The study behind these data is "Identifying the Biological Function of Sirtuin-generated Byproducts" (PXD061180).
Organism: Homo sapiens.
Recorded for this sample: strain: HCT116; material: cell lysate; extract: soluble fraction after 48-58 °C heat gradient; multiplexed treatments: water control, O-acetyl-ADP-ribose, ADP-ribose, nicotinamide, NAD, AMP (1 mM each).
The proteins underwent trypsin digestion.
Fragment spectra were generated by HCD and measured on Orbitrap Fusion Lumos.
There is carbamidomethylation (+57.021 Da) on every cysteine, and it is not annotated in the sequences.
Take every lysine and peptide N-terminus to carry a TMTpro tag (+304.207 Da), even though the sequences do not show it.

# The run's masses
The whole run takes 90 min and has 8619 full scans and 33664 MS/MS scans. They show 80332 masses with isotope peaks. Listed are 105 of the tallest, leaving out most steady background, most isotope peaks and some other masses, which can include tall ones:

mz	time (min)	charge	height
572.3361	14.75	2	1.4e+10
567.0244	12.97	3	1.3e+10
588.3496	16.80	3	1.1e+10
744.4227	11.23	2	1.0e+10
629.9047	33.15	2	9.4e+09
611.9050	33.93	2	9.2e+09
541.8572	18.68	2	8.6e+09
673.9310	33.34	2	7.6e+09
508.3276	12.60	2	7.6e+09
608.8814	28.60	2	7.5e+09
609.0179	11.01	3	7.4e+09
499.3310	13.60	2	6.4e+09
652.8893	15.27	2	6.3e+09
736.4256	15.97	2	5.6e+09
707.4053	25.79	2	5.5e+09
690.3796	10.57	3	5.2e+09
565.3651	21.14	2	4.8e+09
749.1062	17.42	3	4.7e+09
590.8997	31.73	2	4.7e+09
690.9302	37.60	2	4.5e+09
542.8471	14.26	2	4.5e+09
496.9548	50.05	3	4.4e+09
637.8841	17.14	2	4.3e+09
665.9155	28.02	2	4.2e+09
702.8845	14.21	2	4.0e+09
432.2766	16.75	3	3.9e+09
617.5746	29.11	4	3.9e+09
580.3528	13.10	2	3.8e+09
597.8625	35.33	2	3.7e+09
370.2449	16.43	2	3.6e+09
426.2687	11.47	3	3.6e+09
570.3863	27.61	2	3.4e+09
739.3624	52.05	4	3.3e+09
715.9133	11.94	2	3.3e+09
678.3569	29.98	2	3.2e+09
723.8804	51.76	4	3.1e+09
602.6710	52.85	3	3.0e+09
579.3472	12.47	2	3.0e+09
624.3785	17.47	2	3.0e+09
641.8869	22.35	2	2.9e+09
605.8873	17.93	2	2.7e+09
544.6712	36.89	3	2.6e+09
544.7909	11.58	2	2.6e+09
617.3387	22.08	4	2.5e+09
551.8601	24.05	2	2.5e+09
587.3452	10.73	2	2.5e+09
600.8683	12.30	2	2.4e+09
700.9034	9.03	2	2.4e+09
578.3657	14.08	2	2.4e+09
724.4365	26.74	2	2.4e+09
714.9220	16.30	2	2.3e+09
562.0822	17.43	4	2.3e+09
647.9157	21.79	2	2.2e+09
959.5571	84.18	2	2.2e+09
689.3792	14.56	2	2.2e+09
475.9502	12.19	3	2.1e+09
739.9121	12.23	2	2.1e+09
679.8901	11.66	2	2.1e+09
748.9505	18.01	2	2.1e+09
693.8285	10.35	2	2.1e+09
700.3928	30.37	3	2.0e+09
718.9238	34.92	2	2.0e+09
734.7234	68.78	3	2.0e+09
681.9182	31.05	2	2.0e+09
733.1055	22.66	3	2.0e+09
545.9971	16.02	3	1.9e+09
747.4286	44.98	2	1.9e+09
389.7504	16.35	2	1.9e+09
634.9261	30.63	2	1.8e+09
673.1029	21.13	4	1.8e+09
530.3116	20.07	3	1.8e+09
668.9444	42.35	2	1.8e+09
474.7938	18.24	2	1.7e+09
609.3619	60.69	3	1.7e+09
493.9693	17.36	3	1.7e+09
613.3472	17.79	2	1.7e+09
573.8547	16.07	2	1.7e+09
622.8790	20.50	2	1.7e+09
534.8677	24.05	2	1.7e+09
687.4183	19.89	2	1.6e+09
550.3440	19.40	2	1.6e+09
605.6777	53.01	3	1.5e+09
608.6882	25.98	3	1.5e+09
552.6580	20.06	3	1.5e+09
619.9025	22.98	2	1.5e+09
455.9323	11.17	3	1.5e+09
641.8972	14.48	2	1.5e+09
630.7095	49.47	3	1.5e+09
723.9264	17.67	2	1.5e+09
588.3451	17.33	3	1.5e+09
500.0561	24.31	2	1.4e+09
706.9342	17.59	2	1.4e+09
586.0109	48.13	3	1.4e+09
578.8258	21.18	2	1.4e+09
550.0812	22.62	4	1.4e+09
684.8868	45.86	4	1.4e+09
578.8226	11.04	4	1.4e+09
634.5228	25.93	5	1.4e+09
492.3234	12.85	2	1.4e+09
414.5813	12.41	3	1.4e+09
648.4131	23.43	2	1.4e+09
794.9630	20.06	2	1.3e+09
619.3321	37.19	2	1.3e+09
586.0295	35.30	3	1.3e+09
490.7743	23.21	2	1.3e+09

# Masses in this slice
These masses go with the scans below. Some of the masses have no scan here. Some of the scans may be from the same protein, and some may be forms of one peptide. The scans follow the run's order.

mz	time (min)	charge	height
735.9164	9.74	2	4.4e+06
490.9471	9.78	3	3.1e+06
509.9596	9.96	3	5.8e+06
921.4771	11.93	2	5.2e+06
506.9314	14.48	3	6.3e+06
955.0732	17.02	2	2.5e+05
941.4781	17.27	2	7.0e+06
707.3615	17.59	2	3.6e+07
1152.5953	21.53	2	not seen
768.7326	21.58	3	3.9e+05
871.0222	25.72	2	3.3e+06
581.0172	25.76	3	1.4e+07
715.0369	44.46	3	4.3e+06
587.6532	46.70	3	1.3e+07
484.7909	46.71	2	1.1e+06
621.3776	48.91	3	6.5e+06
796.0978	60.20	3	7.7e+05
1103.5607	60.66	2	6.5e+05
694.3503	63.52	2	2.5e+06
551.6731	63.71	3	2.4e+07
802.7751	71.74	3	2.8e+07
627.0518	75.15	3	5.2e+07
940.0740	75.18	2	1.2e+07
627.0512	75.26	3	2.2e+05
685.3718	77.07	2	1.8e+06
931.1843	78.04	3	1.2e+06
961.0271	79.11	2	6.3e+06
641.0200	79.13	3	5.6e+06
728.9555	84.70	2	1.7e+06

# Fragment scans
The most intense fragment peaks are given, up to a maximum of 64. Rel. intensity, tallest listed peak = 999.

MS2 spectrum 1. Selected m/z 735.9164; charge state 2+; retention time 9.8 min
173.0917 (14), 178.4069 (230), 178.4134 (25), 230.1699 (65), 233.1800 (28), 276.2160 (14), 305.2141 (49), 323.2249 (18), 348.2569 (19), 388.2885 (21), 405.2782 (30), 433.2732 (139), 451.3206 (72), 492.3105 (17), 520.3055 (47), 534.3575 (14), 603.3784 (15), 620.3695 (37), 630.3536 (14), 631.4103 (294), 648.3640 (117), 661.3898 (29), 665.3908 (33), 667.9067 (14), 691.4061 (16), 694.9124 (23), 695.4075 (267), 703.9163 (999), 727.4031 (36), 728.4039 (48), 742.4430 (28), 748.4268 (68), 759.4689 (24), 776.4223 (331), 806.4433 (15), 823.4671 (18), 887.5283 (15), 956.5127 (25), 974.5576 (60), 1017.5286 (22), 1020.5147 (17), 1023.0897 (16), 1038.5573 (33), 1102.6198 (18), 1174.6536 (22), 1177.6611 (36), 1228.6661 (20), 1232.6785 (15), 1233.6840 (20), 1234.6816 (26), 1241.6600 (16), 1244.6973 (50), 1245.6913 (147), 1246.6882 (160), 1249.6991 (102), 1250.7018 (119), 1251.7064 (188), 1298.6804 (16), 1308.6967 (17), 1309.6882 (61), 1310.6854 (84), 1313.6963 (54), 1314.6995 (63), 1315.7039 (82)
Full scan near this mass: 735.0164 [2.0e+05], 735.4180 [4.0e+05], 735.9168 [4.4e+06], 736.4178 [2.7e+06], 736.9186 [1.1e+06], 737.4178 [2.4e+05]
Proposed peptides: {"QSQQPM[+15.9949]K": "95%"}
Protein: TP53-binding protein 1 (TP53BP1, Q12888)
Peaks accounted for:
p-CH4SO(2+): 703.9163
b4: 776.4223
y3-CH4SO: 631.4103
y3: 695.4075
b1: 433.2732
b3: 648.3640
y1: 451.3206
a4: 748.4268
y6-CH4SO: 974.5576
whole tag: 305.2141
b2: 520.3055
a3: 620.3695
p-NH3(2+): 727.4031
y6: 1038.5573
a1: 405.2782
b6-CH4SO: 956.5127
y4-CH4SO: 759.4689
y4: 823.4671
a2: 492.3105
b6: 1020.5147
y5-CH4SO: 887.5283
y4-NH3: 806.4433
b3-H2O: 630.3536
y2-CH4SO: 534.3575

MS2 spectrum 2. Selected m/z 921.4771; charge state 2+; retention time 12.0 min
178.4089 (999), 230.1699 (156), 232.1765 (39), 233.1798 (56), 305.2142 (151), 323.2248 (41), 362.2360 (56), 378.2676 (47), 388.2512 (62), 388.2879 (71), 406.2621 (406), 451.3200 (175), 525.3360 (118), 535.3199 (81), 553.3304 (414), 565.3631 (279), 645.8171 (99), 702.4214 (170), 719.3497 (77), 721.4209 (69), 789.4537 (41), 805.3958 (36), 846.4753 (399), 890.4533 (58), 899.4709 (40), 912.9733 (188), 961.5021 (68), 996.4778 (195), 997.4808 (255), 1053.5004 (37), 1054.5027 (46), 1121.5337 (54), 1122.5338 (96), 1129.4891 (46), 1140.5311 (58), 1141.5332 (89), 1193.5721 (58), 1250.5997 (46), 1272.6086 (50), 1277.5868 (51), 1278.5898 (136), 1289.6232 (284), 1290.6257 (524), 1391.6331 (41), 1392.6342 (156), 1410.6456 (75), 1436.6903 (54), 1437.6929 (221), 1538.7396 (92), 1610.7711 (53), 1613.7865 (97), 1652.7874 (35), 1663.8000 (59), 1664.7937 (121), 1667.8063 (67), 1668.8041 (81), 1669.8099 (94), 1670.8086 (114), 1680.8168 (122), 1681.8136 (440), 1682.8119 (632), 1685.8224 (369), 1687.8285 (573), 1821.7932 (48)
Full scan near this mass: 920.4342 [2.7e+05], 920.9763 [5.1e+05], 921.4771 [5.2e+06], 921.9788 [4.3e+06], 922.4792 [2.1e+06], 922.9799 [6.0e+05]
Proposed peptides: {"TFPACDGSHNK": "99%"}
Protein: CDGSH iron-sulfur domain-containing protein 2 (CISD2, Q8N5K1)
Peaks accounted for:
b2: 553.3304
b1: 406.2621
y5: 846.4753
y9: 1289.6232
y2: 565.3631
b6: 996.4778
y1: 451.3200
y3: 702.4214
whole tag: 305.2142
a2: 525.3360
b2-H2O: 535.3199
b4: 721.4209
y6: 961.5021
b8: 1140.5311
y7: 1121.5337
y10: 1436.6903
b9: 1277.5868
a1: 378.2676
b7 13C: 1054.5027
y4: 789.4537
b10: 1391.6331
b7: 1053.5004

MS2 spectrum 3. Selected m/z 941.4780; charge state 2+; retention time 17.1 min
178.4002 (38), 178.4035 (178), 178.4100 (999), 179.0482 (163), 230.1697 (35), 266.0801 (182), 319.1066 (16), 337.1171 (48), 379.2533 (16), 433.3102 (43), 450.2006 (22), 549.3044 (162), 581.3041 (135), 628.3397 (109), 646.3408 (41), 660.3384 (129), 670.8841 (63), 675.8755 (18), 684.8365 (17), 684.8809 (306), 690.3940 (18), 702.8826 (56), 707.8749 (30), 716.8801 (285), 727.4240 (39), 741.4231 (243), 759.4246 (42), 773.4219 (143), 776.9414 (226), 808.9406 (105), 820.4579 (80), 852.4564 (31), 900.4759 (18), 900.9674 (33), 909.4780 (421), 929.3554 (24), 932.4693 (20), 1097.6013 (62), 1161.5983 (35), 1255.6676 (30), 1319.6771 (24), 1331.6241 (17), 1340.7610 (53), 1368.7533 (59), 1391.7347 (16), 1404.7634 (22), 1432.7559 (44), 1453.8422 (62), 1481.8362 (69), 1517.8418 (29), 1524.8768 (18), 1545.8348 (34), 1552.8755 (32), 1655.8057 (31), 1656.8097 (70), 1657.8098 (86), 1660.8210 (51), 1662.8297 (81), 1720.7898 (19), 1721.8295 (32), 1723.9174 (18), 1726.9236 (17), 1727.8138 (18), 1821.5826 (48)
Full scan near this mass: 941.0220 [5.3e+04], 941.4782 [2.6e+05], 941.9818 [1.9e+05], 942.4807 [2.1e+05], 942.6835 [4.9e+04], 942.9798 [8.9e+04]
Proposed peptides: {"M[+15.9949]VRPNQDGTLIASC": "99%"}
Protein: Platelet-activating factor acetylhydrolase IB subunit beta (PAFAH1B1, P43034)
Peaks accounted for:
p-CH4SO(2+): 909.4780
b10(2+): 716.8801
y2: 266.0801
y1: 179.0482
b11(2+): 773.4219
b7(2+): 581.3041
b9(2+): 660.3384
b12(2+): 808.9406
b11-CH4SO: 1481.8362
b7-CH4SO: 1097.6013
b10-CH4SO: 1368.7533
y3: 337.1171
b10: 1432.7559
b7: 1161.5983
b11: 1545.8348
b12-CH4SO: 1552.8755
b13(2+): 852.4564
b10-H2O(2+): 707.8749
b9-CH4SO: 1255.6676
a11: 1517.8418
b9: 1319.6771
y4: 450.2006
a10: 1404.7634
p-H2O(2+): 932.4693
b3-NH3: 690.3940
y12: 1331.6241
y3-H2O: 319.1066

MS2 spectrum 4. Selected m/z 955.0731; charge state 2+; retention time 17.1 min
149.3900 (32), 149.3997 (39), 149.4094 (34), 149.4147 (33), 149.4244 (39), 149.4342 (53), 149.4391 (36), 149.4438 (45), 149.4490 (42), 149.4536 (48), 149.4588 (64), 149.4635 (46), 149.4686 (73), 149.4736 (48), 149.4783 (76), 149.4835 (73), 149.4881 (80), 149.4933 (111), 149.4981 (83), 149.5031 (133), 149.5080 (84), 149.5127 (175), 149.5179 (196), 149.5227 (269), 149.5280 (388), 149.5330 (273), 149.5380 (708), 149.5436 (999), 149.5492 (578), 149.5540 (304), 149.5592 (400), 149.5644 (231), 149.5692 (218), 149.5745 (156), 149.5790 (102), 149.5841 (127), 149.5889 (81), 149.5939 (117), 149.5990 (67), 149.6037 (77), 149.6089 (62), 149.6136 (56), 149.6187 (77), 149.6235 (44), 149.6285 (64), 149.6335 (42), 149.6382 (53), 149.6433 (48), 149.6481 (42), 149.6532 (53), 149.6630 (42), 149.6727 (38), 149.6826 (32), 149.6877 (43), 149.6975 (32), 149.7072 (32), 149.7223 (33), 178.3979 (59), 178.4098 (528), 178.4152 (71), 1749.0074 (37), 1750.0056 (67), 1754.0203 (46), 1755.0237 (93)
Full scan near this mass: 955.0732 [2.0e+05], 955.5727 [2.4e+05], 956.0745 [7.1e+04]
Proposed peptides: no confident match

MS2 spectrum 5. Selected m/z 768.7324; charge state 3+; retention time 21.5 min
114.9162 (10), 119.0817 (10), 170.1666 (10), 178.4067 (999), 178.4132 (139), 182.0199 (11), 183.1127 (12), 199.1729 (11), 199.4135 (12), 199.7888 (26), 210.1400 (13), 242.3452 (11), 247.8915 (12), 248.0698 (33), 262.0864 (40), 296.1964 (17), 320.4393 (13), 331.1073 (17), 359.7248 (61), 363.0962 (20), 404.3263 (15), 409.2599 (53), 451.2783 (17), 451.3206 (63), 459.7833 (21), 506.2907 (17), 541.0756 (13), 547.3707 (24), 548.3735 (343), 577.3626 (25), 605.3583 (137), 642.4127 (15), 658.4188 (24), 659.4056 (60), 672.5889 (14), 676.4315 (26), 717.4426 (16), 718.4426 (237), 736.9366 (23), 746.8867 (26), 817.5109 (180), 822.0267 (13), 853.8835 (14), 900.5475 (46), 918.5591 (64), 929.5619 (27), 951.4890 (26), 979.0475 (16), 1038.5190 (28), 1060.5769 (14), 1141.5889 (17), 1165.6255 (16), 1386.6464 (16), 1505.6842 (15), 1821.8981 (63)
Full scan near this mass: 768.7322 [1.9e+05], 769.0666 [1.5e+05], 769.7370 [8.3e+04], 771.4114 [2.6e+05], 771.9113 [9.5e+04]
Proposed peptides: {"GGSVLVTCSTSCDQPK": "99%"}
Protein: Intercellular adhesion molecule 1 (ICAM1, P05362)
Peaks accounted for:
y2: 548.3735
b5: 718.4426
b6: 817.5109
b4: 605.3583
b7: 918.5591
y1: 451.3206
y3-NH3: 659.4056
b7-H2O: 900.5475
y6: 1038.5190
y3: 676.4315
y5: 951.4890
a4: 577.3626
y3-H2O: 658.4188
internal-SCD: 363.0962
b3: 506.2907
b9: 1165.6255
b8-H2O: 1060.5769

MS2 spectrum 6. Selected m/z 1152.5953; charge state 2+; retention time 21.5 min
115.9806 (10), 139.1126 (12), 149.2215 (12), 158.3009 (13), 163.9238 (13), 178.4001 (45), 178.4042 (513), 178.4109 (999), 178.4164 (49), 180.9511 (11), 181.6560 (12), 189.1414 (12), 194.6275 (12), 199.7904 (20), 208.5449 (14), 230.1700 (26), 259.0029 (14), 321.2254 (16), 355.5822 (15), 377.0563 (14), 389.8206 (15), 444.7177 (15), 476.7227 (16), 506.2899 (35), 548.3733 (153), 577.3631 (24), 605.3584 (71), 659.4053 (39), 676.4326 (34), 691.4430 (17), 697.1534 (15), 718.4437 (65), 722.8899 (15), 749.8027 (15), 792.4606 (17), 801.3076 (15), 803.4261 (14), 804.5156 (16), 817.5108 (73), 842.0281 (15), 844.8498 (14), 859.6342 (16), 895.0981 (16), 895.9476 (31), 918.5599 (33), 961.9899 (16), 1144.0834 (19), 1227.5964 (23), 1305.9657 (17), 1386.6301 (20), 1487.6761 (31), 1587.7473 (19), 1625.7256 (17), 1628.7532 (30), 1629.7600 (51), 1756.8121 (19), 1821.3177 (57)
Same neutral mass as scan 5, at another charge and at about the same time. The peaks in common include that scan's b3, b4, b5, b6, b7, y2 and y3.
Proposed peptides: {"GGSVLVTCSTSCDQPK": "90%"}
Protein: Intercellular adhesion molecule 1 (ICAM1, P05362)
Peaks accounted for:
y2: 548.3733
b6: 817.5108
b4: 605.3584
b5: 718.4437
b13 13C: 1629.7600
y3-NH3: 659.4053
b3: 506.2899
y3: 676.4326
b7: 918.5599
y10: 1487.6761
b13: 1628.7532
a4: 577.3631
y9: 1386.6301
b14: 1756.8121
p-NH3(2+): 1144.0834

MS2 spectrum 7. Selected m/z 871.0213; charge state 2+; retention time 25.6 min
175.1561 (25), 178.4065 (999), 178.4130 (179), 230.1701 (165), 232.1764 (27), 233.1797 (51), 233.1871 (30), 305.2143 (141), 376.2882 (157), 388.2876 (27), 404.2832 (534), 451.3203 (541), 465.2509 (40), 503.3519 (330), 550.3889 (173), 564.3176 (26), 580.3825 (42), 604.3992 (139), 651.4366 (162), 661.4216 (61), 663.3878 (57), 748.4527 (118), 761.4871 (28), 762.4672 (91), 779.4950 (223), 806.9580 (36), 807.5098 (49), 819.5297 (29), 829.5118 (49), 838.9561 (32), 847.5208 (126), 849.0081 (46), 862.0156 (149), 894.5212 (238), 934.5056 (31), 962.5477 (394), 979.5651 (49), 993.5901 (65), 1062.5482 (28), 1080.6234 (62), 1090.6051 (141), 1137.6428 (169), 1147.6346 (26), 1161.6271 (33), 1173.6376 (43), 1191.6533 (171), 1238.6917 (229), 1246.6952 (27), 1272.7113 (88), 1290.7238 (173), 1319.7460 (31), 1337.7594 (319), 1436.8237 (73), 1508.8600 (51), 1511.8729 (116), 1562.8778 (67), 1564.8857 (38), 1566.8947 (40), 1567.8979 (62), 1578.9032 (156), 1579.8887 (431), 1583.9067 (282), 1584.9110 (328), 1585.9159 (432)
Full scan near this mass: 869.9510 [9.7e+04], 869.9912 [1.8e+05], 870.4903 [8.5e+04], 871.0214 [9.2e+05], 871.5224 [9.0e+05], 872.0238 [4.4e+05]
Proposed peptides: {"VVTGSVDQTVK": "99%"}
Protein: Platelet-activating factor acetylhydrolase IB subunit beta (PAFAH1B1, P43034)
Peaks accounted for:
y1: 451.3203
b1: 404.2832
b7: 962.5477
b2: 503.3519
y10: 1337.7594
y5: 894.5212
y9: 1238.6917
y4: 779.4950
y2: 550.3889
b10: 1290.7238
b9: 1191.6533
y8: 1137.6428
y3: 651.4366
a1: 376.2882
p-H2O(2+): 862.0156
b8: 1090.6051
whole tag: 305.2143
b3: 604.3992
b6: 847.5208
b5: 748.4527
y4-NH3: 762.4672
b10-H2O: 1272.7113
y6: 993.5901
y7: 1080.6234
b4: 661.4216
b6-H2O: 829.5118
b9-H2O: 1173.6376
y10-H2O: 1319.7460
a6: 819.5297
y4-H2O: 761.4871

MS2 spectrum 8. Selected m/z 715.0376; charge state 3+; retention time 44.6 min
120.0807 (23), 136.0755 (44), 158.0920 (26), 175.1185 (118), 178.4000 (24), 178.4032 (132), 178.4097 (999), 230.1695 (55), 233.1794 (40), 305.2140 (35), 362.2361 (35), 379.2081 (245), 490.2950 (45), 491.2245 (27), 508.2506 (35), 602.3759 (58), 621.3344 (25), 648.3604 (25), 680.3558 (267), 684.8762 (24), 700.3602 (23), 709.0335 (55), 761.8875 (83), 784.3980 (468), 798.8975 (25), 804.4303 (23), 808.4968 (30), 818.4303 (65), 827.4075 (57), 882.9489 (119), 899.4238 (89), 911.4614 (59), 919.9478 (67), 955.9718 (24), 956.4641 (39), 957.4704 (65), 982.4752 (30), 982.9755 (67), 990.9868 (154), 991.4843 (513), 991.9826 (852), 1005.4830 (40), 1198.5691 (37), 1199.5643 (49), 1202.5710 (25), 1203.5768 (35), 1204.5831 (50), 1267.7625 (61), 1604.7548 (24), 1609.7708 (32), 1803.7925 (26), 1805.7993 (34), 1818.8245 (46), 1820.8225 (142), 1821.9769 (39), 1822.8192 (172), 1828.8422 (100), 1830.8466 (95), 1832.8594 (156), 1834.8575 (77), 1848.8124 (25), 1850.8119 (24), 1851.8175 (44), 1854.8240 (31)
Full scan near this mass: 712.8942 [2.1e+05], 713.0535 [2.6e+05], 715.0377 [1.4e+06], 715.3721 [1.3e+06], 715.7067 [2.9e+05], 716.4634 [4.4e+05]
Proposed peptides: unknown

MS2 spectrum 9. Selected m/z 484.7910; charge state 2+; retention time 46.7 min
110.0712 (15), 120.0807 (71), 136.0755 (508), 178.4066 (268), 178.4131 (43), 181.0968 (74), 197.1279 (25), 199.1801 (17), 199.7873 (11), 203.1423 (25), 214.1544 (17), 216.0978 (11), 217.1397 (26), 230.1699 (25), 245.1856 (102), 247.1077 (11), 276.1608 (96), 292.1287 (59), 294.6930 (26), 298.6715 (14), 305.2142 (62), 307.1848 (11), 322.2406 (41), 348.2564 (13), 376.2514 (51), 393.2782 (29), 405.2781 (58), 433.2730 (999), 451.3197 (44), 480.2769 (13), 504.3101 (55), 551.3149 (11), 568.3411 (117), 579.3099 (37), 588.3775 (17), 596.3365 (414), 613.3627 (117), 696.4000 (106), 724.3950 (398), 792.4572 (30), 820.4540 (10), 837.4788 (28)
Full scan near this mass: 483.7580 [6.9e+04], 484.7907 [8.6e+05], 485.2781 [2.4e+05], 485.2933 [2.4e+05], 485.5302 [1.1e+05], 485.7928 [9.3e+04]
Proposed peptides: {"AGAGYIL": "90%"}
Protein: TP53-binding protein 1 (TP53BP1, Q12888)
Peaks accounted for:
b2: 433.2730
imm. Y: 136.0755
b5: 724.3950
a5: 696.4000
y2: 245.1856
whole tag: 305.2142
internal-AGY: 292.1287
a2: 405.2781
b3: 504.3101
b1: 376.2514
b6: 837.4788
a1: 348.2564

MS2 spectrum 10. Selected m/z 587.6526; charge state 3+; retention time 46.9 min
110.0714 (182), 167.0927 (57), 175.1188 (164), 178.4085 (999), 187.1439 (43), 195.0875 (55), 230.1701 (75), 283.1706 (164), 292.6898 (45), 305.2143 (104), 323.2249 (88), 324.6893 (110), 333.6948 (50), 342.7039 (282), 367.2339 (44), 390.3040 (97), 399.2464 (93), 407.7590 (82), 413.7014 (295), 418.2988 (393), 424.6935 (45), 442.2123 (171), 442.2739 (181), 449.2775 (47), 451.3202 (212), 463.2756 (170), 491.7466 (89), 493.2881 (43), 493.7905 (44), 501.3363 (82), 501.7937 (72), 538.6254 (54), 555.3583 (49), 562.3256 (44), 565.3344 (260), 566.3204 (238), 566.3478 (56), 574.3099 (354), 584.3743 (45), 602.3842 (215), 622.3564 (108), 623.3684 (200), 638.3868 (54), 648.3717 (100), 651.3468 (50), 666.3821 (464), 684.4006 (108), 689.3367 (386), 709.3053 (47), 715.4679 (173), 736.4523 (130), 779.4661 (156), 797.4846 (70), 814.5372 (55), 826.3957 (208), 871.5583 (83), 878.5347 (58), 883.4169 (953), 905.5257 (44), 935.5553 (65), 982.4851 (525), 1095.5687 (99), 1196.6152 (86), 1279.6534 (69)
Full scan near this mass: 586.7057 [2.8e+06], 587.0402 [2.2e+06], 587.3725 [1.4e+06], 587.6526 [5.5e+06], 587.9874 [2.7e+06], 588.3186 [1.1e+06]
Proposed peptides: {"LM[+15.9949]TLVGHDNWVR": "99%"}
Protein: Platelet-activating factor acetylhydrolase IB subunit beta (PAFAH1B1, P43034)
Peaks accounted for:
y7: 883.4169
y8: 982.4851
b3: 666.3821
b1: 418.2988
y5: 689.3367
y4: 574.3099
y6(2+): 413.7014
b2: 565.3344
p-CH4SO(3+): 566.3204
b3-CH4SO: 602.3842
y6: 826.3957
imm. H: 110.0714
b4-CH4SO: 715.4679
y7(2+): 442.2123
y1: 175.1188
b4: 779.4661
whole tag: 305.2143
b3-H2O: 648.3717
y9: 1095.5687
a1: 390.3040
y8(2+): 491.7466
y10: 1196.6152
b6-CH4SO: 871.5583
b2-CH4SO: 501.3363
y11-CH4SO: 1279.6534
b6: 935.5553
b5: 878.5347
internal-GH-CO: 167.0927
internal-GH: 195.0875
b5-CH4SO: 814.5372
a3: 638.3868
b9(2+): 651.3468

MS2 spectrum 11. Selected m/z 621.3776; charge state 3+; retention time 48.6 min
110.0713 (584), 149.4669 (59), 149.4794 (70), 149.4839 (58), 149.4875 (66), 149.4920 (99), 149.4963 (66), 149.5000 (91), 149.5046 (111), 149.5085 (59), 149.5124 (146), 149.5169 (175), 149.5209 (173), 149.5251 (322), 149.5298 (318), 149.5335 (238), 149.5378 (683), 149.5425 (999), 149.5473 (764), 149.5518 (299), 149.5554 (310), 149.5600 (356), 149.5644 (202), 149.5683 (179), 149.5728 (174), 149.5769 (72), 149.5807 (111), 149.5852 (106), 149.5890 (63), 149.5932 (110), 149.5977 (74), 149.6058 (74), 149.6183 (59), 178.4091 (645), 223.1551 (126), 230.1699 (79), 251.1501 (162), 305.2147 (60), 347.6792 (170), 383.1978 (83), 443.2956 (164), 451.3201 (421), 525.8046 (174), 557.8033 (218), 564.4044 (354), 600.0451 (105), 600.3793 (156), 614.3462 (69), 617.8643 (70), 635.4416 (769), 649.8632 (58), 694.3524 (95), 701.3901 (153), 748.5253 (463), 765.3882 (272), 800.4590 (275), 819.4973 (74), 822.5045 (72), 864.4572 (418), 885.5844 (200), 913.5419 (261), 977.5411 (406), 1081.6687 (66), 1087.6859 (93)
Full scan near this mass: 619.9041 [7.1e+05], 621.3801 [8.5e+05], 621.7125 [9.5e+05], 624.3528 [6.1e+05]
Proposed peptides: {"M[+15.9949]ANGAVIHLALK": "99%"}
Protein: Splicing factor 3A subunit 1 (SF3A1, Q15459)
Peaks accounted for:
y3: 635.4416
imm. H: 110.0713
y4: 748.5253
y1: 451.3201
b6: 864.4572
b7: 977.5411
y2: 564.4044
b6-CH4SO: 800.4590
b5: 765.3882
b7-CH4SO: 913.5419
b8(2+): 557.8033
y5: 885.5844
y5(2+): 443.2956
p-CH4SO(3+) 13C: 600.3793
b5-CH4SO: 701.3901
p-CH4SO(3+): 600.0451
b4: 694.3524
b9(2+): 614.3462
whole tag: 305.2147
b10(2+): 649.8632

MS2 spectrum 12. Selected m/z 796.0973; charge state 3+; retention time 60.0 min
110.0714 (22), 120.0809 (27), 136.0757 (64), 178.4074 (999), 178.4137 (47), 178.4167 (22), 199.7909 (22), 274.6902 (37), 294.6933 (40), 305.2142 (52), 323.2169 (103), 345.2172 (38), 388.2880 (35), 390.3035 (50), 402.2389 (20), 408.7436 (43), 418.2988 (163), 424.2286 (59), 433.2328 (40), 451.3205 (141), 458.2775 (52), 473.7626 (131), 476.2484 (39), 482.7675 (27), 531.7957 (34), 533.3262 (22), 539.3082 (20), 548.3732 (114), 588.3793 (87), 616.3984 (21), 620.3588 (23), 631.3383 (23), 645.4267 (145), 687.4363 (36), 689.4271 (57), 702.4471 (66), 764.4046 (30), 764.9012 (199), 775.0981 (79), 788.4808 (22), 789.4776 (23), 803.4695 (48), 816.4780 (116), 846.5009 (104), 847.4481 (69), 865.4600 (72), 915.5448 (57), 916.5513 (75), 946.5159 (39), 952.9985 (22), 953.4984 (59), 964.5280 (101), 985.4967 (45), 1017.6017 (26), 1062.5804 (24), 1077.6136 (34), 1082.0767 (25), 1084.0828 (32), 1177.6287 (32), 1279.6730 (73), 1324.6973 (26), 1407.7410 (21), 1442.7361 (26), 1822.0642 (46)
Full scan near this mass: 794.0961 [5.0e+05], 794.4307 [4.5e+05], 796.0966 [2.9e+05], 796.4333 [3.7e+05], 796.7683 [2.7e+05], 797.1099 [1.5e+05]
Proposed peptides: {"LPTAEVM[+15.9949]FCTLNTHK": "99%"}
Protein: PDZ domain-containing protein GIPC1 (GIPC1, O14908)
Peaks accounted for:
b1: 418.2988
y1: 451.3205
b5: 816.4780
y2: 588.3793
y5: 916.5513
y3: 689.4271
b6: 915.5448
whole tag: 305.2142
a1: 390.3035
y4: 803.4695
y2(2+): 294.6933
y3(2+): 345.2172
b4: 687.4363
y7: 1177.6287
imm. F: 120.0809
y8: 1324.6973
y6: 1017.6017
b7: 1062.5804
imm. H: 110.0714
a5: 788.4808
y9-CH4SO: 1407.7410
b3: 616.3984
y4(2+): 402.2389

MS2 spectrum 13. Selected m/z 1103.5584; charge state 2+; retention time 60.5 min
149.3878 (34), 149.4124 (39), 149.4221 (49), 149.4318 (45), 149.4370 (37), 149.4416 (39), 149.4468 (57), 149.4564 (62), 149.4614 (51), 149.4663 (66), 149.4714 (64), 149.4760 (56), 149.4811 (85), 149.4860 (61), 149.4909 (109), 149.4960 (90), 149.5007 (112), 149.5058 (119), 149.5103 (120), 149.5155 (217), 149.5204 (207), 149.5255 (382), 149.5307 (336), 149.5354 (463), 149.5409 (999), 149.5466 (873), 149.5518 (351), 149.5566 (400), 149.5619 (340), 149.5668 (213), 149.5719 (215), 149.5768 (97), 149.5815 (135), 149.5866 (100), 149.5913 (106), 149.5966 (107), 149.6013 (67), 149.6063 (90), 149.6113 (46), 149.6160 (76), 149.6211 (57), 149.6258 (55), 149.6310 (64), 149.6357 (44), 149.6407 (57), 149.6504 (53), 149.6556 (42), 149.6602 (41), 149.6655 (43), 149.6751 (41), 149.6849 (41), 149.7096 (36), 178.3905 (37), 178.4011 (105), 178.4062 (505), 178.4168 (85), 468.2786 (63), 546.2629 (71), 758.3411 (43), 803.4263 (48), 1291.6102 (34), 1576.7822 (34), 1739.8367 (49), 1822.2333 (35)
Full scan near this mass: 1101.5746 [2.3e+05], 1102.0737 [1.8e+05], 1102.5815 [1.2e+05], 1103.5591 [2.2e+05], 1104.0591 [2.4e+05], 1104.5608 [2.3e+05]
Proposed peptides: {"YYTAINFVATPDEQNR": "90%"}
Protein: Attractin (ATRN, O75882)
Peaks accounted for:
y4: 546.2629
b1: 468.2786
b4: 803.4263
y6: 758.3411

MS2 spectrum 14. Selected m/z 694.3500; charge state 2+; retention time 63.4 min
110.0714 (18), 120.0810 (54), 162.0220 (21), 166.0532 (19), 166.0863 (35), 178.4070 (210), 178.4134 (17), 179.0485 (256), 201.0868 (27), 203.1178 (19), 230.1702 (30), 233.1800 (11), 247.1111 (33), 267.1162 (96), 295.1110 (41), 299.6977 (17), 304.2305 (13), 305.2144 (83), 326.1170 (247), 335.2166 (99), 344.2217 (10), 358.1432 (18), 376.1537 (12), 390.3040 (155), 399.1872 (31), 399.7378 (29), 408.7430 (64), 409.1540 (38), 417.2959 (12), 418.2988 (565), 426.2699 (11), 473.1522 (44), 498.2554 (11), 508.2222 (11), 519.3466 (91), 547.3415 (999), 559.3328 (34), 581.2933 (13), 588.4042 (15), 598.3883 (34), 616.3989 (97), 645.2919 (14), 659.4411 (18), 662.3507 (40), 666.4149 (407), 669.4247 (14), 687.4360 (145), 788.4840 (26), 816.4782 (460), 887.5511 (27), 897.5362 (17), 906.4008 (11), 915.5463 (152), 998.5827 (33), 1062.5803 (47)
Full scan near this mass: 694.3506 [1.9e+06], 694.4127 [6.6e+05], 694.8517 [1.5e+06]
Relative to scan 12, this peptide measures about 998.58 Da lighter. Recurring here: that scan's b1, b3, b4, b5, b6 and b7. Shifted by that mass: that scan's y7 to 179.0485 (y1 here), y8 to 326.1170 (y2 here).
Proposed peptides: {"LPTAEVM[+15.9949]FC": "99%"}
Protein: PDZ domain-containing protein GIPC1 (GIPC1, O14908)
Peaks accounted for:
b1: 418.2988
b5: 816.4782
y1: 179.0485
y2: 326.1170
a1: 390.3040
b6: 915.5463
b4: 687.4360
b3: 616.3989
internal-M[+15.9949]F-CO: 267.1162
whole tag: 305.2144
imm. F: 120.0810
b7: 1062.5803
y3: 473.1522
internal-M[+15.9949]F: 295.1110
p-CH4SO(2+): 662.3507
y3-CH4SO: 409.1540
b3-H2O: 598.3883
b7-CH4SO: 998.5827
internal-VM[+15.9949]: 247.1111
internal-PTAE: 399.1872
internal-AE: 201.0868
a6: 887.5511
a5: 788.4840
internal-EVM[+15.9949]-H2O: 358.1432
a4: 659.4411
b6-H2O: 897.5362
a3: 588.4042
internal-PTAEVM[+15.9949]: 645.2919
b4-H2O: 669.4247
internal-EVM[+15.9949]: 376.1537
internal-PTAEV: 498.2554
y4-CH4SO: 508.2222
y8-CH4SO: 906.4008

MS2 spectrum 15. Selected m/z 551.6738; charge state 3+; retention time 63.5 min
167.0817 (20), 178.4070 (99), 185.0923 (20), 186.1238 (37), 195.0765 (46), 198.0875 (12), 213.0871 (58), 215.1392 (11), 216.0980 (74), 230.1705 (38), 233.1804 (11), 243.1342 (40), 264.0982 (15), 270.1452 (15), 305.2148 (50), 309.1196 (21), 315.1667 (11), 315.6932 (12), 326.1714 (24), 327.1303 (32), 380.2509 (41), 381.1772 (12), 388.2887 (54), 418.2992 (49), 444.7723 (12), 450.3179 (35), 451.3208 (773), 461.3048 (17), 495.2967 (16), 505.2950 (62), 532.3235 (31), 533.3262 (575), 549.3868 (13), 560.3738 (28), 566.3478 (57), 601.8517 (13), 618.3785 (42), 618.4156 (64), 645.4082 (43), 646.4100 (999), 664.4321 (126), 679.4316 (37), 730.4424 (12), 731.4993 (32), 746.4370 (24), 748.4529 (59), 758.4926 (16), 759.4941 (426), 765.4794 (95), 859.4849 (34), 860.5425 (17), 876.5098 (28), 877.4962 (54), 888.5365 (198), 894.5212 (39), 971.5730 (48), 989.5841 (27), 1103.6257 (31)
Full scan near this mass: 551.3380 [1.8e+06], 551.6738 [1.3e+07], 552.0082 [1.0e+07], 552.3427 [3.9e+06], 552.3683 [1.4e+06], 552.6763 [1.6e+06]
Proposed peptides: {"LDIIETNVK": "99%"}
Protein: Elongator complex protein 1 (ELP1, O95163)
Peaks accounted for:
b3: 646.4100
y1: 451.3208
b2: 533.3262
b4: 759.4941
b5: 888.5365
y3: 664.4321
y4: 765.4794
internal-TN: 216.0980
a3: 618.4156
y4-NH3: 748.4529
y5-NH3: 877.4962
whole tag: 305.2148
b1: 418.2992
b6-H2O: 971.5730
internal-IE: 243.1342
y5: 894.5212
a4: 731.4993
b7: 1103.6257
y5-H2O: 876.5098
b6: 989.5841
a5: 860.5425
y6-H2O(2+): 495.2967
internal-TN-H2O: 198.0875
internal-IE-CO: 215.1392
internal-TNV: 315.1667

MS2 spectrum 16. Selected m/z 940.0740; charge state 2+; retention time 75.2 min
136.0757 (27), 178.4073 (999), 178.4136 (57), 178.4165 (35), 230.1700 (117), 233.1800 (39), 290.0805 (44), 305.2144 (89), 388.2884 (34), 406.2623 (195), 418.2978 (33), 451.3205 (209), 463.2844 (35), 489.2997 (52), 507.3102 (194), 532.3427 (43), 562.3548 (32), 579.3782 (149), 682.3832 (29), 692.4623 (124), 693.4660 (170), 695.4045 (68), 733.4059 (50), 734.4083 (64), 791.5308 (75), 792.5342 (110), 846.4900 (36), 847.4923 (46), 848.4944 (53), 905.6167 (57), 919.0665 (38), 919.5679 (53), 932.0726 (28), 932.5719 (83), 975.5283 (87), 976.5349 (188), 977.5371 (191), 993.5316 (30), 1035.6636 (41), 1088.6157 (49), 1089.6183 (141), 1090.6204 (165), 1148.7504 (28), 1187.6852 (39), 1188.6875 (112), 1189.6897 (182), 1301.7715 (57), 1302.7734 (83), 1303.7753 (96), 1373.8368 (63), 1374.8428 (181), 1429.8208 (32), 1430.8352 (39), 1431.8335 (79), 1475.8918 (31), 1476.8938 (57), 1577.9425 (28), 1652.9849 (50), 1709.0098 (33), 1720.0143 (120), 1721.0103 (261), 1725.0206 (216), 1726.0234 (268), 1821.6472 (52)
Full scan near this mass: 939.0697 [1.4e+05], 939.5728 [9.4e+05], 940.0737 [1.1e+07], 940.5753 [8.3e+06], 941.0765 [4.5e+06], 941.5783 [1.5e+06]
Proposed peptides: {"TTPELEIVLQK": "99%"}
Protein: Elongator complex protein 1 (ELP1, O95163)
Peaks accounted for:
y1: 451.3205
b1: 406.2623
b2: 507.3102
y2: 579.3782
y3: 692.4623
whole tag: 305.2144
b6: 975.5283
y4: 791.5308
b2-H2O: 489.2997
b4: 733.4059
b7: 1088.6157
b8: 1187.6852
b5: 846.4900
y2-NH3: 562.3548

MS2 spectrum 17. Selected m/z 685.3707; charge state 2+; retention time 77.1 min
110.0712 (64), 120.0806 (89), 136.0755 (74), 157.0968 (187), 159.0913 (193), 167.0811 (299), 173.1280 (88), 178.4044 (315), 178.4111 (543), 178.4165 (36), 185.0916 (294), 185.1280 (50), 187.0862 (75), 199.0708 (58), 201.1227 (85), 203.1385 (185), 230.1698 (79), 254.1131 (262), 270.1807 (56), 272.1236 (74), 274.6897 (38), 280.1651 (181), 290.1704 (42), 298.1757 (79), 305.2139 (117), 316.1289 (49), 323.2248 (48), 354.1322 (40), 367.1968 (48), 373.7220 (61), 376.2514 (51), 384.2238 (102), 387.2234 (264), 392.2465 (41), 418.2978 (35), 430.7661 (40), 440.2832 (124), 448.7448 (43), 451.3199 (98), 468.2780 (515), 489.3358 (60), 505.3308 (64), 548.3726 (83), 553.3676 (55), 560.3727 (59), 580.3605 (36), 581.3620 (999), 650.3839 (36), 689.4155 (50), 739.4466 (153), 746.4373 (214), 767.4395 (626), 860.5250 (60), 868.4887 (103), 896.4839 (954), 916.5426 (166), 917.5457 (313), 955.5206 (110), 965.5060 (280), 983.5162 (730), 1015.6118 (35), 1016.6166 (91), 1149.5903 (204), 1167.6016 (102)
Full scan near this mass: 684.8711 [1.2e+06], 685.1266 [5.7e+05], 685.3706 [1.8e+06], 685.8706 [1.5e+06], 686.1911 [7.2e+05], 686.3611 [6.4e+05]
Proposed peptides: {"YLWESPSLA": "99%"}
Protein: Elongator complex protein 1 (ELP1, O95163)
Peaks accounted for:
b2: 581.3620
b4: 896.4839
b5: 983.5162
b3: 767.4395
b1: 468.2780
internal-SP-H2O: 167.0811
internal-SP: 185.0916
b5-H2O: 965.5060
y4: 387.2234
internal-SPS-H2O: 254.1131
b7-H2O: 1149.5903
imm. W: 159.0913
internal-SP-CO: 157.0968
y2: 203.1385
internal-PSL-H2O: 280.1651
a3: 739.4466
a1: 440.2832
whole tag: 305.2139
a5: 955.5206
a4: 868.4887
b7: 1167.6016
internal-SL-CO: 173.1280
internal-SL: 201.1227
internal-PSL: 298.1757
imm. Y: 136.0755
internal-SPS: 272.1236
a2: 553.3676
y2-H2O: 185.1280
internal-WE: 316.1289
y3: 290.1704

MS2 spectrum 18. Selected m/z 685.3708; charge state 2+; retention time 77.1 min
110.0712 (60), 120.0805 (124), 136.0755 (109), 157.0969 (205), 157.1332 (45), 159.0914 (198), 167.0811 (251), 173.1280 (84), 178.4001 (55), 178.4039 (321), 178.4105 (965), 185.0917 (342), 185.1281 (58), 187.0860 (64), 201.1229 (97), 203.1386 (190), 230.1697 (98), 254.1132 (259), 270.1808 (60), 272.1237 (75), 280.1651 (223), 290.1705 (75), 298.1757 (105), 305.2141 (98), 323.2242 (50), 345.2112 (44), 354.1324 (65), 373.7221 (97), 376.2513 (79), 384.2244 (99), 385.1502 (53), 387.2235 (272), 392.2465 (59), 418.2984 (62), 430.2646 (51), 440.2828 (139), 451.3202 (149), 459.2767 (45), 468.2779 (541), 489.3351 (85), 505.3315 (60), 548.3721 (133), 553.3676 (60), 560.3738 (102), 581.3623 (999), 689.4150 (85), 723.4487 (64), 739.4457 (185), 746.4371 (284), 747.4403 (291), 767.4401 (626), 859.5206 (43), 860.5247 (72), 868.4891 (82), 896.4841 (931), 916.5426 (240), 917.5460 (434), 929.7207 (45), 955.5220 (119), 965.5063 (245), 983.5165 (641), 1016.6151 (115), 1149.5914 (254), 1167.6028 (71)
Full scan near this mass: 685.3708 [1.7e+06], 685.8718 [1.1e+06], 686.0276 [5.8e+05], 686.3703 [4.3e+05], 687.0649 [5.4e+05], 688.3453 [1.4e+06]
The same precursor as scan 17 and at about the same time. Recurring here: scan 17's b2, b3, b4, b5, b7, y2, y3 and y4.
Proposed peptides: {"YLWESPSLA": "99%"}
Protein: Elongator complex protein 1 (ELP1, O95163)
Peaks accounted for:
b2: 581.3623
b4: 896.4841
b5: 983.5165
b3: 767.4401
b1: 468.2779
internal-SP: 185.0917
y4: 387.2235
internal-SPS-H2O: 254.1132
b7-H2O: 1149.5914
internal-SP-H2O: 167.0811
b5-H2O: 965.5063
internal-PSL-H2O: 280.1651
internal-SP-CO: 157.0969
imm. W: 159.0914
y2: 203.1386
a3: 739.4457
a1: 440.2828
a5: 955.5220
imm. Y: 136.0755
internal-PSL: 298.1757
whole tag: 305.2141
internal-SL: 201.1229
internal-SL-CO: 173.1280
a4: 868.4891
internal-SPS: 272.1237
y3: 290.1705
b7: 1167.6028
a2: 553.3676
y2-H2O: 185.1281

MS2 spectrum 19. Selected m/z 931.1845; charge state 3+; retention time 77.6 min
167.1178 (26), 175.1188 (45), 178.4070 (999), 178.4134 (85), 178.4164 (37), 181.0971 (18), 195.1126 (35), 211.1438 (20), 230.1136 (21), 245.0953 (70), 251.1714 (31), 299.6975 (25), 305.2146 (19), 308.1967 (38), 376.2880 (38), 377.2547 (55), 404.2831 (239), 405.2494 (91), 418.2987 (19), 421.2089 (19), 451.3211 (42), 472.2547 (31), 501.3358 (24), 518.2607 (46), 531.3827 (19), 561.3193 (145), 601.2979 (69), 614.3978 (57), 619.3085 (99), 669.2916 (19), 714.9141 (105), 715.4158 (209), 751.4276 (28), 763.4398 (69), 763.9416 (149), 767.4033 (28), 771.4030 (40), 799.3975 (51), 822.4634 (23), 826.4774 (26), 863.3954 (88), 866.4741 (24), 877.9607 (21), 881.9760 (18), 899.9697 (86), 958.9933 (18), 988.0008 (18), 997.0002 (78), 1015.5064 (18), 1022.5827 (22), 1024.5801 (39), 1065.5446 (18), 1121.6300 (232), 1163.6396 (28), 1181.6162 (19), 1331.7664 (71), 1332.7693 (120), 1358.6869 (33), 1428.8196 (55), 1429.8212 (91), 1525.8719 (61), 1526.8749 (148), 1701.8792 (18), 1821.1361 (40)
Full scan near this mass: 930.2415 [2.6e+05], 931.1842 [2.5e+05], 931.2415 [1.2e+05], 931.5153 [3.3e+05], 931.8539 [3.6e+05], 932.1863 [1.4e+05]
Proposed peptides: {"VPPPPETPM[+15.9949]PPPLPPTPDQVIVR": "99%"}
Protein: Splicing factor 3A subunit 1 (SF3A1, Q15459)
Peaks accounted for:
b1: 404.2831
y10: 1121.6300
y10(2+): 561.3193
y13(2+): 714.9141
internal-PPPPET: 619.3085
internal-PPPL: 405.2494
y13 13C: 1429.8212
y12: 1331.7664
y14(2+): 763.4398
y14: 1525.8719
y5: 614.3978
y13: 1428.8196
internal-PPPPE: 518.2607
y1: 175.1188
y9: 1024.5801
internal-PPL: 308.1967
a1: 376.2880
y7: 826.4774
b2: 501.3358
b7: 1022.5827
internal-PPETPM[+15.9949]: 669.2916
whole tag: 305.2146
internal-PPPE: 421.2089

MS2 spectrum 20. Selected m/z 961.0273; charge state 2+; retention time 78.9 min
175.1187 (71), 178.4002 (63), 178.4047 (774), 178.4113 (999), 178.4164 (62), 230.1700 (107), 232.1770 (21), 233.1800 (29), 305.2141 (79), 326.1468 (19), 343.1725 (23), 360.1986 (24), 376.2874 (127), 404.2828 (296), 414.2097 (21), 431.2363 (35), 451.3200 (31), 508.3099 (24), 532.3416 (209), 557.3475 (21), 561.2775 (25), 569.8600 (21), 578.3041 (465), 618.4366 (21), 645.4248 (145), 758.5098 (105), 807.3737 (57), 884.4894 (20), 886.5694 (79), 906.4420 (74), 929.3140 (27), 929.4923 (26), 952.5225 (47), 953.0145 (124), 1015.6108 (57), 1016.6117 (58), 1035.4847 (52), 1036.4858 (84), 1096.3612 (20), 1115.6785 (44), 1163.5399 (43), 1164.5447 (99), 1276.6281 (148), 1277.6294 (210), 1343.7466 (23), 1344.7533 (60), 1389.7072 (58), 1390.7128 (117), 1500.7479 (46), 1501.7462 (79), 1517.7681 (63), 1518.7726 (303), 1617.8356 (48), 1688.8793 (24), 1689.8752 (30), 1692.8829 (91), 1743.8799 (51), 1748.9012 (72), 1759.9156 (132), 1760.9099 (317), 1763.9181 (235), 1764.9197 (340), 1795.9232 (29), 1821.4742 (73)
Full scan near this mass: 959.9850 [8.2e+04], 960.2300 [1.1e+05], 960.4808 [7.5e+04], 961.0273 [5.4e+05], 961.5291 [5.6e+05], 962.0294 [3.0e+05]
Proposed peptides: {"VQILQEVNDFAGQR": "99%"}
Protein: Cdc42-interacting protein 4 (TRIP10, Q15642)
Peaks accounted for:
y5: 578.3041
b1: 404.2828
y11 13C: 1277.6294
b2: 532.3416
y11: 1276.6281
b3: 645.4248
a1: 376.2874
b4: 758.5098
whole tag: 305.2141
y13-NH3 13C: 1501.7462
b5: 886.5694
y8: 906.4420
y1: 175.1187
y13: 1517.7681
y12: 1389.7072
b6 13C: 1016.6117
y7: 807.3737
b6: 1015.6108
y9: 1035.4847
y13-NH3: 1500.7479
y10: 1163.5399
y4: 431.2363
y5-NH3: 561.2775
y3: 360.1986
y3-NH3: 343.1725
b9: 1343.7466
y4-NH3: 414.2097

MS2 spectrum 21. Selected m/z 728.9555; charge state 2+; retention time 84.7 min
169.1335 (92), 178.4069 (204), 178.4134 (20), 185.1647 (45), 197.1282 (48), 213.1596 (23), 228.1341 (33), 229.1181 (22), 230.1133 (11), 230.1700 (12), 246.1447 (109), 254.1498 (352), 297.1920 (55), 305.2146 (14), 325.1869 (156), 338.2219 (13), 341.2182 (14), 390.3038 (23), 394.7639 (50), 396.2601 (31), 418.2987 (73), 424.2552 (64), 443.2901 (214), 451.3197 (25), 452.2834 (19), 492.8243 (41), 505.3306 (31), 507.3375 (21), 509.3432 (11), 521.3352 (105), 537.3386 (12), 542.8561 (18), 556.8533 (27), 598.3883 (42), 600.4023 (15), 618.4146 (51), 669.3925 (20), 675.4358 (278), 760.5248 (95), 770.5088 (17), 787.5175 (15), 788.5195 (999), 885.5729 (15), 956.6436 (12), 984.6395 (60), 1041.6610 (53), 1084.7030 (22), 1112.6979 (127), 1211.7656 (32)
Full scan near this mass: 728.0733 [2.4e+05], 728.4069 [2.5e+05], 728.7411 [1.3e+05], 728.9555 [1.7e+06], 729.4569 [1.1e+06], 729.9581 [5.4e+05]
Proposed peptides: {"ISLGLPVGAVIN": "99%"}
Protein: Large ribosomal subunit protein uL14 (RPL23, P62829)
Peaks accounted for:
b5: 788.5195
internal-PVG: 254.1498
b4: 675.4358
internal-PVGA: 325.1869
b9: 1112.6979
y2: 246.1447
a5: 760.5248
internal-PV-CO: 169.1335
b1: 418.2987
internal-PVGAV: 424.2552
b7: 984.6395
b8: 1041.6610
b3: 618.4146
internal-PV: 197.1282
internal-VI-CO: 185.1647
y2-H2O: 228.1341
b10: 1211.7656
b2: 505.3306
internal-VI: 213.1596
a1: 390.3038
y2-NH3: 229.1181
a9: 1084.7030
y7: 669.3925
b5-H2O: 770.5088
b3-H2O: 600.4023
b6: 885.5729
internal-GAVI: 341.2182
whole tag: 305.2146
internal-PVGAVI: 537.3386
a7: 956.6436

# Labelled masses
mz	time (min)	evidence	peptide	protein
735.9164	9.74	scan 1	QSQQPM[+15.9949]K	TP53BP1
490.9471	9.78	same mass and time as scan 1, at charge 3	QSQQPM[+15.9949]K	TP53BP1
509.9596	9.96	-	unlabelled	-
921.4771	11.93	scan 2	TFPACDGSHNK	CISD2
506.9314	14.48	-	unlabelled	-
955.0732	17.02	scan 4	unlabelled	-
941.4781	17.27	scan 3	M[+15.9949]VRPNQDGTLIASC	PAFAH1B1
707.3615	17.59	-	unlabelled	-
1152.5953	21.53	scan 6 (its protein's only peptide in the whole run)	GGSVLVTCSTSCDQPK	ICAM1 (rests on one peptide)
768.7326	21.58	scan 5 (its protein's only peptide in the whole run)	GGSVLVTCSTSCDQPK	ICAM1 (rests on one peptide)
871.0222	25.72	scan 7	VVTGSVDQTVK	PAFAH1B1
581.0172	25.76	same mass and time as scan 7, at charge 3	VVTGSVDQTVK	PAFAH1B1
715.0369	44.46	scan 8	unlabelled	-
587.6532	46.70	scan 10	LM[+15.9949]TLVGHDNWVR	PAFAH1B1
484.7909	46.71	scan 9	AGAGYIL	TP53BP1
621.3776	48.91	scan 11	M[+15.9949]ANGAVIHLALK	SF3A1
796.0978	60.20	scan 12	LPTAEVM[+15.9949]FCTLNTHK	GIPC1
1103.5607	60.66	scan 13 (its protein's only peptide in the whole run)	YYTAINFVATPDEQNR	ATRN (rests on one peptide)
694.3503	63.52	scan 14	LPTAEVM[+15.9949]FC	GIPC1
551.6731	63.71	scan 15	LDIIETNVK	ELP1
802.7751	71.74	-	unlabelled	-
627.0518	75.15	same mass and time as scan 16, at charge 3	TTPELEIVLQK	ELP1
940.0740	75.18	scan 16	TTPELEIVLQK	ELP1
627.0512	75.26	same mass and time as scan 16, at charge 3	TTPELEIVLQK	ELP1
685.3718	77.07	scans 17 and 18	YLWESPSLA	ELP1
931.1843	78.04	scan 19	VPPPPETPM[+15.9949]PPPLPPTPDQVIVR	SF3A1
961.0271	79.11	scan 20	VQILQEVNDFAGQR	TRIP10
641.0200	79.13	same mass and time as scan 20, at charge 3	VQILQEVNDFAGQR	TRIP10
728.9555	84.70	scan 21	ISLGLPVGAVIN	RPL23

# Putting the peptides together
- Scans 1 and 9: 2 peptides of TP53-binding protein 1 (TP53BP1, Q12888). These scans cover residues 1085-1091 and 1782-1788 of its 1972 residues.
- Scans 3, 7 and 10: 3 peptides of Platelet-activating factor acetylhydrolase IB subunit beta (PAFAH1B1, P43034). These scans cover residues 239-252, 331-342 and 395-405 of its 410 residues.
- Scans 11 and 19: 2 peptides of Splicing factor 3A subunit 1 (SF3A1, Q15459). These scans cover residues 368-390 and 775-786 of its 793 residues.
- Scans 12 and 14: 2 peptides of PDZ domain-containing protein GIPC1 (GIPC1, O14908). These scans cover residues 92-106 of its 333 residues.
- Scans 15, 16, 17 and 18: 3 peptides of Elongator complex protein 1 (ELP1, O95163). These scans cover residues 581-589, 847-857 and 1102-1110 of its 1332 residues.